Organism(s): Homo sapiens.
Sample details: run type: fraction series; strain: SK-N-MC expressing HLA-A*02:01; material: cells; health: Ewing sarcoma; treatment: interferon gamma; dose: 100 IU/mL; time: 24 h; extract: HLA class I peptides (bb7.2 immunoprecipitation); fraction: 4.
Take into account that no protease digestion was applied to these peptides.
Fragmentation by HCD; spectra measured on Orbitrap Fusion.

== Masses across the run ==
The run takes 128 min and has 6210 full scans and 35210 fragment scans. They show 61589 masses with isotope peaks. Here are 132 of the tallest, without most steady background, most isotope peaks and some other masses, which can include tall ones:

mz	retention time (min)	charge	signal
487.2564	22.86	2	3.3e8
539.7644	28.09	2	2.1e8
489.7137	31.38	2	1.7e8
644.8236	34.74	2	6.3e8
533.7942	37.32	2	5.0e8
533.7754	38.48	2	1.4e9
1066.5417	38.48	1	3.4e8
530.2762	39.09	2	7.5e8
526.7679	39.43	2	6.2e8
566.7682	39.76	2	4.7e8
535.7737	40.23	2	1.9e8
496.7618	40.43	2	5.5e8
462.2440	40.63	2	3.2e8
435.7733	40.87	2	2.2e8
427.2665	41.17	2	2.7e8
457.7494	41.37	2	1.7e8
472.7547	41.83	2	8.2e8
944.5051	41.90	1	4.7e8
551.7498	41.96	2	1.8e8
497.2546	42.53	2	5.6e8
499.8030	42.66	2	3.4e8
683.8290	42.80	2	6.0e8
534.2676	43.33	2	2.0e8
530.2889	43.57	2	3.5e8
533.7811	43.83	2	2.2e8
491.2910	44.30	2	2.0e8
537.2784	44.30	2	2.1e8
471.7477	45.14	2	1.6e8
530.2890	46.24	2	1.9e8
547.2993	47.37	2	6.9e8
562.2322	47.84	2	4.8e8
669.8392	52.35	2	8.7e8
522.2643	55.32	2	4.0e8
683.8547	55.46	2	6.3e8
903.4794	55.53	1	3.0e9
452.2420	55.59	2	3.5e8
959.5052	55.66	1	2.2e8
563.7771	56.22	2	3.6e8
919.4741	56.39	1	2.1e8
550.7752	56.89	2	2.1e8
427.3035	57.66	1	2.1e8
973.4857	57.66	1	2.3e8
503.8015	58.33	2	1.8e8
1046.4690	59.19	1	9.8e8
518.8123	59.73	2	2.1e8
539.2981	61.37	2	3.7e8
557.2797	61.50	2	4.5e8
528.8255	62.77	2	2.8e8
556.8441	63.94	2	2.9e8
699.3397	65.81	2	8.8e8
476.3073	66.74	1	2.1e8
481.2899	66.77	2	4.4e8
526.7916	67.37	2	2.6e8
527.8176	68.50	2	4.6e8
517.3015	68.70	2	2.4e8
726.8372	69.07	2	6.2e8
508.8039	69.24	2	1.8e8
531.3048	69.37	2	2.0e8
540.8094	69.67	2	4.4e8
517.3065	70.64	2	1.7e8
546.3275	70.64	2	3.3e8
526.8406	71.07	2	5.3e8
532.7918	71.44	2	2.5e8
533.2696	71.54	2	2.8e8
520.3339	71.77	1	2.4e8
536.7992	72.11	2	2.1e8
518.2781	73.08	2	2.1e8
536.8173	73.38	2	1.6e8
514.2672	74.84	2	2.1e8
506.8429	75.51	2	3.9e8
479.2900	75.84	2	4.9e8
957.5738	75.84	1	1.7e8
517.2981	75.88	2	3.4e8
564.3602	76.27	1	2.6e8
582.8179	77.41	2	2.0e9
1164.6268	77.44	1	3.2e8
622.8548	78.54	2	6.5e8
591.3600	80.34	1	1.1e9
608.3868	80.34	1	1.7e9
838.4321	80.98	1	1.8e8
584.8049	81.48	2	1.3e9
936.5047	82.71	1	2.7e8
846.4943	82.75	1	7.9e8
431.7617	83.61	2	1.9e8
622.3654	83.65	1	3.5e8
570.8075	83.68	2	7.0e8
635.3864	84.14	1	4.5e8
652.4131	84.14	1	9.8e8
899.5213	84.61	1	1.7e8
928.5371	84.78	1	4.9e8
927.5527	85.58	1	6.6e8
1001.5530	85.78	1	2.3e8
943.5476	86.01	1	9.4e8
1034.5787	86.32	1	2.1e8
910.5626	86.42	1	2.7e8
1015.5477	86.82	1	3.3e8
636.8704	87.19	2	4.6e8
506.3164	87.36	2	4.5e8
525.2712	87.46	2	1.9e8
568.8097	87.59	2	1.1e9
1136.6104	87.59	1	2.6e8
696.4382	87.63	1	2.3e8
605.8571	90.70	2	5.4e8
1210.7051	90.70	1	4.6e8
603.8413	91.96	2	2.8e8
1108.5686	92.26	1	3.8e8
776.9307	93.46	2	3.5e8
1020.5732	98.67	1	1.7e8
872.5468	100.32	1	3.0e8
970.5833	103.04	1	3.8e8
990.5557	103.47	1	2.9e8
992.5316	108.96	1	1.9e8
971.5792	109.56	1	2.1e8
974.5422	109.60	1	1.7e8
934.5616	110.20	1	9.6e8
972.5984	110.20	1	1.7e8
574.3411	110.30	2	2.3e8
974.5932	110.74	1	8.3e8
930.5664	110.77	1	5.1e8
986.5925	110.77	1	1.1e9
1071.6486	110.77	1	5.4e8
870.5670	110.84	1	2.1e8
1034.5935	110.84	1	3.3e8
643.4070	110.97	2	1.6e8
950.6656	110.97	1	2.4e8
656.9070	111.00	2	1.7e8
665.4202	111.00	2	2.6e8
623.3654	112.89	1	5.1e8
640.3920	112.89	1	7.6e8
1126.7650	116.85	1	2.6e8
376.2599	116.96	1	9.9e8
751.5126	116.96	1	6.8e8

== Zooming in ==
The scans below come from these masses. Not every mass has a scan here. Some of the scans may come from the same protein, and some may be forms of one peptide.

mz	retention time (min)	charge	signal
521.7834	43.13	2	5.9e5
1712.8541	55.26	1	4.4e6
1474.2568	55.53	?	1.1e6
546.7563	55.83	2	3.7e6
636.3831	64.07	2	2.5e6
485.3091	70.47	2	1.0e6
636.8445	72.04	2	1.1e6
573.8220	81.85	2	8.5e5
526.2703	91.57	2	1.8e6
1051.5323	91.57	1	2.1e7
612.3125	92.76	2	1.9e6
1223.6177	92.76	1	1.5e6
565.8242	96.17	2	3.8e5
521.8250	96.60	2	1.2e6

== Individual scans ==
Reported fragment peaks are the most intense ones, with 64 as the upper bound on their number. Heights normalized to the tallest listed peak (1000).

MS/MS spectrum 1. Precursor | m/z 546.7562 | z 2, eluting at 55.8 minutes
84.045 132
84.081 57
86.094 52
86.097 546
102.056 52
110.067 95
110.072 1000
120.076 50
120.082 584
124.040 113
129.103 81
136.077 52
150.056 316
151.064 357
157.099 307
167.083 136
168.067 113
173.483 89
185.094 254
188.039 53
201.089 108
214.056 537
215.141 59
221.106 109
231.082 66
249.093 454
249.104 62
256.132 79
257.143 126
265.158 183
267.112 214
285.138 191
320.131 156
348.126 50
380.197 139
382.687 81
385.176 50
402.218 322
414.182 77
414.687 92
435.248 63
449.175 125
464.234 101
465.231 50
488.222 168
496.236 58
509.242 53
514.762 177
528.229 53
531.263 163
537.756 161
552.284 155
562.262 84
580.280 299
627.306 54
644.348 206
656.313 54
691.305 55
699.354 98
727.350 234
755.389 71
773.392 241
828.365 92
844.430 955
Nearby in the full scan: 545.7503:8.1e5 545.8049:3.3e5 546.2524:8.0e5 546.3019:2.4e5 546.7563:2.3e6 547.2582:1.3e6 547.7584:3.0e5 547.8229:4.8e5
Best hit: TM[Oxidation]AEIEHFV (high)
Fragment matches:
- imm. H, 110.07
- y7, 844.43
- imm. F, 120.08
- imm. L/I, 86.10
- b2, 249.09
- y3, 402.22
- b2-CH4SO, 185.09
- y6, 773.39
- int(EH), 267.11
- y5, 644.35
- int(HF), 285.14
- y2, 265.16
- precursor-CH4SO(2+), 514.76
- b8(2+), 488.22
- y4, 531.26
- precursor-H2O(2+), 537.76
- b3, 320.13
- int(IEH), 380.20
- imm. E-H2O, 84.05
- int(HF-CO), 257.14
- b4, 449.18
- int(AE), 201.09
- y8-CH4SO(2+), 464.23
- b7(2+), 414.69
- b7, 828.37
- b5, 562.26
- b3-CH4SO, 256.13
- int(EHF), 414.18
- b2-H2O, 231.08
- y8(2+), 496.24
- b6, 691.31
- b6-CH4SO, 627.31
- int(EIEH), 509.24
- imm. E, 102.06
- int(M[Oxidation]AE), 348.13
- b4-CH4SO, 385.18

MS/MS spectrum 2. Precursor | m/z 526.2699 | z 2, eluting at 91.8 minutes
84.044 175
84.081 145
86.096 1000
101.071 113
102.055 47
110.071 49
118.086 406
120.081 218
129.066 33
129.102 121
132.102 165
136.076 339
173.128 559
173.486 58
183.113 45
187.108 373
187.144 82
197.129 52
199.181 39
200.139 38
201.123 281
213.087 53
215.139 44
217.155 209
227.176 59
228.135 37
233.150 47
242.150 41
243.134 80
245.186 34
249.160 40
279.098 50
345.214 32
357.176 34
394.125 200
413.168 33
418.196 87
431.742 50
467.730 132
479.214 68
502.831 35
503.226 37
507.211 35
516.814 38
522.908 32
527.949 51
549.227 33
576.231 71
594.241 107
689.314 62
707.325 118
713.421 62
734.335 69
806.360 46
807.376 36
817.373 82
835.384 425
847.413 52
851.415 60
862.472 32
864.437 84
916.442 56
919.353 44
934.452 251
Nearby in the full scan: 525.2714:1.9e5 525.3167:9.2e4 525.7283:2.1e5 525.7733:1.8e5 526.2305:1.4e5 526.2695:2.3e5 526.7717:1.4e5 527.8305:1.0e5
Best hit: SLYDDLQVV (high)
Fragment matches:
- imm. L/I, 86.10
- a2, 173.13
- b7, 835.38
- y1, 118.09
- imm. Y, 136.08
- b2, 201.12
- b8, 934.45
- y2, 217.16
- int(YDD), 394.13
- imm. Q-NH3, 84.04
- b6, 707.33
- imm. Q, 101.07
- b5, 594.24
- b7-H2O, 817.37
- b5-H2O, 576.23
- b4, 479.21
- b6-H2O, 689.31
- y7, 851.42
- b8-H2O, 916.44
- int(YD), 279.10
- b2-H2O, 183.11
- int(LQ), 242.15
- int(QV-CO), 200.14
- int(QV), 228.14
- int(LYDD), 507.21
- int(DLQ), 357.18
- y3, 345.21

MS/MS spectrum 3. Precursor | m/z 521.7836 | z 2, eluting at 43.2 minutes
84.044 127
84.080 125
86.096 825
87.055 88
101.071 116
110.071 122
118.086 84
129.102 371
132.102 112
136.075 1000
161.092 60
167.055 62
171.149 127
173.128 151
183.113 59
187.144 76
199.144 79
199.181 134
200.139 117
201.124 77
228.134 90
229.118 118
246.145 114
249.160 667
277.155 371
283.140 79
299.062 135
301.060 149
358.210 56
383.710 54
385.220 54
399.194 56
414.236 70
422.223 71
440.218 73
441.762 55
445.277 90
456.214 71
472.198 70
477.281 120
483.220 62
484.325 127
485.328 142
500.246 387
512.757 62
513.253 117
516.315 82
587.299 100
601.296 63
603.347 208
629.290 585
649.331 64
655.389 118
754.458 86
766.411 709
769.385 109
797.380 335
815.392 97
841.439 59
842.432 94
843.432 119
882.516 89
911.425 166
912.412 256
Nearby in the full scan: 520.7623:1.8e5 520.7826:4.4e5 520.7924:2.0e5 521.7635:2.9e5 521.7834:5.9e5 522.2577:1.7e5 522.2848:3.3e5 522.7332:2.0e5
Best hit: YLYSAKAQV (high)
Fragment matches:
- imm. Y, 136.08
- imm. L/I, 86.10
- y7, 766.41
- a2, 249.16
- b2, 277.16
- y6, 603.35
- imm. Q-NH3, 84.04
- imm. K-NH3, 84.08
- y2-NH3, 229.12
- int(AK), 200.14
- imm. Q, 101.07
- y2, 246.15
- y4, 445.28
- y2-H2O, 228.13
- y1, 118.09
- y5, 516.32
- b3, 440.22
- int(SAKA), 358.21
- y7(2+), 383.71
Likely also present: RIDDEPANL, charge 2, m/z 521.76; its peaks: y1 132.10, b3 385.22, y4 414.24, b4 500.25, b5 629.29, b7 797.38, b8 911.43

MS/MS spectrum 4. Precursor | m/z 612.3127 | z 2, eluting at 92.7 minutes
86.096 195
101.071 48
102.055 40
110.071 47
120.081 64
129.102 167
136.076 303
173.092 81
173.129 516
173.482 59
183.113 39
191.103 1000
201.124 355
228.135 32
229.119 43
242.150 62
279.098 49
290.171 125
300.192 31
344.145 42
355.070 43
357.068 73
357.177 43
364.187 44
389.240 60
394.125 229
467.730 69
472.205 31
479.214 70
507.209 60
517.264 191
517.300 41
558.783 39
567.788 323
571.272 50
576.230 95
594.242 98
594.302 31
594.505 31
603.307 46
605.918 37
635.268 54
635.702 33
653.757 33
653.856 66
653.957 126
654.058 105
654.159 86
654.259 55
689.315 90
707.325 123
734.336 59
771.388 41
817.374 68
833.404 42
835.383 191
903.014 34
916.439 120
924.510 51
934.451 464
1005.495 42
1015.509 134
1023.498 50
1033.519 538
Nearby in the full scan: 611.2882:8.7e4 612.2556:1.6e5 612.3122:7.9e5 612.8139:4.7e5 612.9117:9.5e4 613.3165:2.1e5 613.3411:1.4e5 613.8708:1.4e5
Compared with scan 2, the neutral mass is about 172.09 Da heavier. Recurring here: that scan's b2, b4, b5, b6, b7 and b8. Shifted by that mass: scan 2's y1 to 290.17 (y3 here), y2 to 389.24 (y4 here), y3 to 517.30 (y5 here), y7 to 1023.50 (y9 here).
Best hit: SLYDDLQVVTA (high)
Fragment matches:
- y2, 191.10
- b9, 1033.52
- a2, 173.13
- b8, 934.45
- b2, 201.12
- imm. Y, 136.08
- int(YDD), 394.13
- imm. L/I, 86.10
- b7, 835.38
- b9-H2O, 1015.51
- y3, 290.17
- b6, 707.33
- b8-H2O, 916.44
- b5, 594.24
- b5-H2O, 576.23
- b6-H2O, 689.32
- y2-H2O, 173.09
- b4, 479.21
- b7-H2O, 817.37
- int(LQ), 242.15
- y4, 389.24
- int(LYDD), 507.21
- y9, 1023.50
- int(YD), 279.10
- imm. Q, 101.07
- precursor-H2O(2+), 603.31
- b3, 364.19
- int(DL), 229.12
- int(DLQ), 357.18
- int(DDL), 344.15
- y9-H2O, 1005.50
- y5, 517.30
- b2-H2O, 183.11
- int(QV), 228.14
- int(DDLQ), 472.21
- int(VVT), 300.19

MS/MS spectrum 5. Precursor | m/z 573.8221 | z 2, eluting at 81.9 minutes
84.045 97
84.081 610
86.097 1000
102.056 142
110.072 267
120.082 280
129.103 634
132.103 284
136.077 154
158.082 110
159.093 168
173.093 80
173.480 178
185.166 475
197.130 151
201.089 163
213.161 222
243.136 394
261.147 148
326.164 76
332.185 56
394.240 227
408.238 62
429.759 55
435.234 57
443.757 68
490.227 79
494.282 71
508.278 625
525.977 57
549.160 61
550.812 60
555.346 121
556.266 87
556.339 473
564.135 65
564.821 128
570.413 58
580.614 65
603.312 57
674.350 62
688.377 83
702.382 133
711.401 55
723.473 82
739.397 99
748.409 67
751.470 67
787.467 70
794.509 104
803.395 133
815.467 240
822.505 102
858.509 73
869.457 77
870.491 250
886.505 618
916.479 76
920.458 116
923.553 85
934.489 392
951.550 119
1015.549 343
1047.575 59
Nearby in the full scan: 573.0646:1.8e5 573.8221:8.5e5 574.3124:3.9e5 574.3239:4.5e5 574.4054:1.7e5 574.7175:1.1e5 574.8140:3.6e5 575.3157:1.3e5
Best hit: VLWRM[Oxidation]IAEL (high)
Fragment matches:
- imm. L/I, 86.10
- b8(2+), 508.28
- b7, 886.51
- a2, 185.17
- y2-H2O, 243.14
- y7, 934.49
- b8, 1015.55
- y1, 132.10
- y7-CH4SO, 870.49
- b6, 815.47
- b2, 213.16
- imm. W, 159.09
- int(AE), 201.09
- y2, 261.15
- imm. E, 102.06
- b5, 702.38
- precursor-H2O(2+), 564.82
- b4, 555.35
- b8-CH4SO, 951.55
- b7-CH4SO, 822.51
- imm. E-H2O, 84.05
- int(AE-CO), 173.09
- int(WRM[Oxidation]), 490.23
- y7-H2O, 916.48
- a7, 858.51
- a6, 787.47
- b7(2+), 443.76
- y6, 748.41
- b6-CH4SO, 751.47
- b6(2+), 408.24
- y8, 1047.58
- int(LWRM[Oxidation]), 603.31
- y3, 332.19

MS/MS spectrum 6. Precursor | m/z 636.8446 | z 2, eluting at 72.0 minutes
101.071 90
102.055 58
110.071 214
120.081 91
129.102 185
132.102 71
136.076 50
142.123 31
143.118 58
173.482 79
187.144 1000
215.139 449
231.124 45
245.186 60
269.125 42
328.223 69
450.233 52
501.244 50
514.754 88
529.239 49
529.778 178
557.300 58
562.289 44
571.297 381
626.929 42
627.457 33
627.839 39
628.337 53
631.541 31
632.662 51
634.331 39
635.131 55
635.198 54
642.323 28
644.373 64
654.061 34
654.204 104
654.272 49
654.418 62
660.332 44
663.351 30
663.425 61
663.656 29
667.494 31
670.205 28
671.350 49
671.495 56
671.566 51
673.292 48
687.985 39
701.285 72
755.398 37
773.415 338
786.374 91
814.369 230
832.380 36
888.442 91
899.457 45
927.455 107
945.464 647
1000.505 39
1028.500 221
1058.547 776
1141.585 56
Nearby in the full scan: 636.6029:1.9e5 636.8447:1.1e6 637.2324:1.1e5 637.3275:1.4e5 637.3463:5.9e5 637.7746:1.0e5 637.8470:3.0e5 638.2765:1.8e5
Best hit: TLLGDERNELL (high)
Fragment matches:
- a2, 187.14
- y9, 1058.55
- y8, 945.46
- b2, 215.14
- b10(2+), 571.30
- y6, 773.42
- b9, 1028.50
- y9(2+), 529.78
- y8-H2O, 927.46
- y7, 888.44
- b9(2+), 514.75
- y1, 132.10
- b3, 328.22
- y5, 644.37
- y2, 245.19
- imm. E, 102.06
- b10, 1141.59
- precursor-H2O(2+) M+1, 628.34
- b8(2+), 450.23
- int(ERNE), 529.24
- b8, 899.46
- b10-H2O(2+), 562.29
- precursor-H2O(2+), 627.84
- a9, 1000.51
- y6-H2O, 755.40

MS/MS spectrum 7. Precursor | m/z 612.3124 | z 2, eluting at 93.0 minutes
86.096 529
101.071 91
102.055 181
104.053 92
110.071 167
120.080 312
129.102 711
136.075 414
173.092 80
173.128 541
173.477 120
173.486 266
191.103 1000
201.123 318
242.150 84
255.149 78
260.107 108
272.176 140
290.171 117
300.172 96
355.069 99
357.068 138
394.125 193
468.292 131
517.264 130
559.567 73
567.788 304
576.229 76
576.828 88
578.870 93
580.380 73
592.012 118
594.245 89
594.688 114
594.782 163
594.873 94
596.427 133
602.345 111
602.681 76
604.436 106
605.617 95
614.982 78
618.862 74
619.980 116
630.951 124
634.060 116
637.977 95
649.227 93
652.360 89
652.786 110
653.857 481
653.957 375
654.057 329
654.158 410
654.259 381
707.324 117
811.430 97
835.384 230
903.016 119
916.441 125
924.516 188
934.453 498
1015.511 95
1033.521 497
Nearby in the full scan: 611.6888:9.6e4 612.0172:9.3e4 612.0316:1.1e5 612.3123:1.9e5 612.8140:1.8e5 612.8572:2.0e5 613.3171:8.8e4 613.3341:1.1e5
The same precursor as scan 4 and at about the same time. Shared peaks include that scan's b2, b5, b6, b7, b8, b9, y2 and y3.
Best hit: SLYDDLQVVTA (high)
Fragment matches:
- y2, 191.10
- a2, 173.13
- imm. L/I, 86.10
- b8, 934.45
- b9, 1033.52
- imm. Y, 136.08
- b2, 201.12
- b7, 835.38
- int(YDD), 394.13
- b8-H2O, 916.44
- b6, 707.32
- y3, 290.17
- b9-H2O, 1015.51
- imm. Q, 101.07
- b5, 594.25
- y2-H2O, 173.09
- b5-H2O, 576.23

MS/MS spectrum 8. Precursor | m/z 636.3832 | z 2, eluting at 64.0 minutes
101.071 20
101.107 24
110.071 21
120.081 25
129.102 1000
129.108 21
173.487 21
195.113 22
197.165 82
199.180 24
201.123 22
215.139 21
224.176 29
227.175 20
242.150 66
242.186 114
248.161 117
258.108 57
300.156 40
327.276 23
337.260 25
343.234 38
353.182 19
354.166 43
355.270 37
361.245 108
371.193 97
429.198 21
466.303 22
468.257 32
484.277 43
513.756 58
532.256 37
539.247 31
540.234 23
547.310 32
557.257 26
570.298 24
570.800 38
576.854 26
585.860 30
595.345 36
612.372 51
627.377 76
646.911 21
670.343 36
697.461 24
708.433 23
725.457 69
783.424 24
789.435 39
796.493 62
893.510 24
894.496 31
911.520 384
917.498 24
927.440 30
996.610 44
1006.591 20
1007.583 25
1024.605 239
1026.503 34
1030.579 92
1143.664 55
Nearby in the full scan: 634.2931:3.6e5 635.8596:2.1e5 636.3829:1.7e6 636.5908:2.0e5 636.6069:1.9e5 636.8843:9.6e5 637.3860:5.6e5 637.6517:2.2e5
Best hit: KLLQEIADLKT (high)
Fragment matches:
- b8, 911.52
- b9, 1024.61
- y2, 248.16
- b2, 242.19
- y3, 361.25
- int(LQE), 371.19
- y9, 1030.58
- precursor-H2O(2+), 627.38
- b6, 725.46
- int(LQ), 242.15
- b7, 796.49
- int(QE), 258.11
- y10, 1143.66
- b5, 612.37
- a9, 996.61
- int(LLQE), 484.28
- int(IAD), 300.16
- y7, 789.44
- y3-H2O, 343.23
- b3, 355.27
- b5-NH3, 595.35
- y5, 547.31
- b8-NH3, 894.50
- b2-H2O, 224.18
- b10(2+), 576.85
- b3-H2O, 337.26
- b9-NH3, 1007.58
- a1, 101.11
- int(LL-CO), 199.18
- y8, 917.50
- a6, 697.46
- b8-H2O, 893.51
- a3, 327.28
- b6-NH3, 708.43
- b4-NH3, 466.30
- int(EIAD), 429.20
- imm. Q, 101.07
- b9-H2O, 1006.59
- int(LL), 227.18
- int(LQE-H2O), 353.18

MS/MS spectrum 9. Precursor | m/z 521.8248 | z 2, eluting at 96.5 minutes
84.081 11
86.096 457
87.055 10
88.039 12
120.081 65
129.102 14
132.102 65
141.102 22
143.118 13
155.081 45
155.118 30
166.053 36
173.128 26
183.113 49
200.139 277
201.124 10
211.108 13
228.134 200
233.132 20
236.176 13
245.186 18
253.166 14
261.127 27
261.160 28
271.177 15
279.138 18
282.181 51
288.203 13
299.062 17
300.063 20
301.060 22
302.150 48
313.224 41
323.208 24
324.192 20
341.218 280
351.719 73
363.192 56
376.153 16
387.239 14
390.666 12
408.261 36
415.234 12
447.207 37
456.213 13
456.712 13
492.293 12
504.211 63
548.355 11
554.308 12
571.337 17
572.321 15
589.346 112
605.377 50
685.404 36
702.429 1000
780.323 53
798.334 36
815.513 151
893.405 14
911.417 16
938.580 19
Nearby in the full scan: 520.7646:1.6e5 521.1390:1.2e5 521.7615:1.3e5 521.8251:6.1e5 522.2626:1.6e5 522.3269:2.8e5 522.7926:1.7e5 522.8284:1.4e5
Best hit: NLLPGFLRL (high)
Fragment matches:
- y6, 702.43
- imm. L/I, 86.10
- b3, 341.22
- a2, 200.14
- b2, 228.13
- y7, 815.51
- y6(2+), 351.72
- imm. F, 120.08
- y1, 132.10
- y5, 605.38
- int(PGF), 302.15
- int(PG), 155.08
- a3, 313.22
- y7(2+), 408.26
- y6-NH3, 685.40
- int(FL), 261.16
- b3-H2O, 323.21
- b3-NH3, 324.19
- int(PGFLR), 571.34
- y2-NH3, 271.18
- y2, 288.20
- b2-NH3, 211.11
- int(LPGF), 415.23
- y4, 548.36
- a1, 87.06

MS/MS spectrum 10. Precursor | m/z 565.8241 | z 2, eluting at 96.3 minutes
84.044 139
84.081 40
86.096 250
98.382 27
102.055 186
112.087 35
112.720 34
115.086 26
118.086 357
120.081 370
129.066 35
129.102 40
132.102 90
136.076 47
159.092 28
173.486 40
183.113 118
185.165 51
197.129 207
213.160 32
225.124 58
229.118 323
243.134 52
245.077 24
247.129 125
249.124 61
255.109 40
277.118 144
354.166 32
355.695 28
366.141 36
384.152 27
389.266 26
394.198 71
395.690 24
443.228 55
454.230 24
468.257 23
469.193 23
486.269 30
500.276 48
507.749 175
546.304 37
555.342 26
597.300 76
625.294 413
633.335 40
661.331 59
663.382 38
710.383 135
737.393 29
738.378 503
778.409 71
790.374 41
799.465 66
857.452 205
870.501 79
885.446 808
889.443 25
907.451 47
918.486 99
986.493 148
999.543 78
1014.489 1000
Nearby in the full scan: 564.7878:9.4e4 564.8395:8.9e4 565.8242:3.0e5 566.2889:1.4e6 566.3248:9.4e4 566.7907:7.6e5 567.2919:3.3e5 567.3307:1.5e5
Compared with scan 5, the neutral mass is about 16.00 Da lighter. Recurring here: that scan's b2, b4 and y1. Shifted by that mass, divided by the ion's charge: scan 5's b6 to 799.47, b7 to 870.50, b8 to 999.54, b8(2+) to 500.28, y7 to 918.49.
Best hit: VLWRMIAEL (fairly high)
Fragment matches:
- imm. L/I, 86.10
- imm. E, 102.06
- imm. E-H2O, 84.04
- y7, 918.49
- y1, 132.10
- b7, 870.50
- b8, 999.54
- b6, 799.47
- y2-H2O, 243.13
- a2, 185.17
- b8(2+), 500.28
- imm. R-NH3, 112.09
- b2, 213.16
- imm. W, 159.09
- b4, 555.34

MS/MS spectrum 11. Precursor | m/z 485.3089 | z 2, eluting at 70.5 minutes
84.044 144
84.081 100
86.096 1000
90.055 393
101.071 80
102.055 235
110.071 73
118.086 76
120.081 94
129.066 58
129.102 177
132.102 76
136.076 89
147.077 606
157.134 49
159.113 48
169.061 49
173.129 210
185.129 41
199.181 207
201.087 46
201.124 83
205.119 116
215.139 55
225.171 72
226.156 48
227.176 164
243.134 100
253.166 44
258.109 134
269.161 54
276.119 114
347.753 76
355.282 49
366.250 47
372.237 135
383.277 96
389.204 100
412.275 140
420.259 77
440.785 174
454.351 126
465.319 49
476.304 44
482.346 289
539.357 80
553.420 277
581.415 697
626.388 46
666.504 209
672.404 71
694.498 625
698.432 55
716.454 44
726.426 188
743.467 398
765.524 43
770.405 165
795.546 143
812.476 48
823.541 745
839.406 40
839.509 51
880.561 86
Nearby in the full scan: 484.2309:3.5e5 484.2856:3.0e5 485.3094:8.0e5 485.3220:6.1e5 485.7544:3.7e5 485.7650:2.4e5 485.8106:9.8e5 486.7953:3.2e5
Best hit: RLIVVLEGA (high)
Fragment matches:
- imm. L/I, 86.10
- b7, 823.54
- b5, 581.42
- b6, 694.50
- y2, 147.08
- y1, 90.06
- b4, 482.35
- a5, 553.42
- imm. E, 102.06
- a6, 666.50
- int(LI-CO), 199.18
- b8(2+), 440.79
- int(LI), 227.18
- imm. E-H2O, 84.04
- a7, 795.55
- b7(2+), 412.28
- y3-H2O, 258.11
- a4, 454.35
- y3, 276.12
- int(LE), 243.13
- y4, 389.20
- b3, 383.28
- b8, 880.56
- b6(2+), 347.75
- y2-H2O, 129.07
- int(LE-CO), 215.14
- a3, 355.28
- b4-NH3, 465.32
- b3-NH3, 366.25
- precursor-H2O(2+), 476.30
- b2-NH3, 253.17

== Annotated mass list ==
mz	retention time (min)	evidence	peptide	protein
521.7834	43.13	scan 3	YLYSAKAQV	GARS1
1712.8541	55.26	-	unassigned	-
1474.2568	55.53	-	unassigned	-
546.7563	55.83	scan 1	TM[Oxidation]AEIEHFV	GARS1
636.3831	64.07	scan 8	KLLQEIADLKT	JAKMIP2
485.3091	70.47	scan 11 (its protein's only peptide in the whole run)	RLIVVLEGA	EMG1 (rests on one peptide)
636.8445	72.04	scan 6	TLLGDERNELL	JAKMIP2
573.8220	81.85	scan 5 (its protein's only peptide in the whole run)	VLWRM[Oxidation]IAEL	TRIM68 (rests on one peptide)
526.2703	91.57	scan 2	SLYDDLQVV	MIEF1
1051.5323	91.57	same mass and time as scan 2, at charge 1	SLYDDLQVV	MIEF1
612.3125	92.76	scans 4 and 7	SLYDDLQVVTA	MIEF1
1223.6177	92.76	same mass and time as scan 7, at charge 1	SLYDDLQVVTA	MIEF1
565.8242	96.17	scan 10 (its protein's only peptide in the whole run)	VLWRMIAEL	TRIM68 (rests on one peptide)
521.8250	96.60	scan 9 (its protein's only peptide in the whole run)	NLLPGFLRL	ORC5 (rests on one peptide)

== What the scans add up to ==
- Scans 1 and 3: 2 peptides of Glycine--tRNA ligase (GARS1, P41250). These scans cover residues 347-355 and 374-382 of its 739 residues.
- Scans 2, 4 and 7: 2 peptides of Mitochondrial dynamics protein MIEF1 (MIEF1, Q9NQG6). These scans cover residues 189-199 of its 463 residues.
- Scans 6 and 8: 2 peptides of Janus kinase and microtubule-interacting protein 2 (JAKMIP2, Q96AA8). These scans cover residues 151-161 and 303-313 of its 810 residues.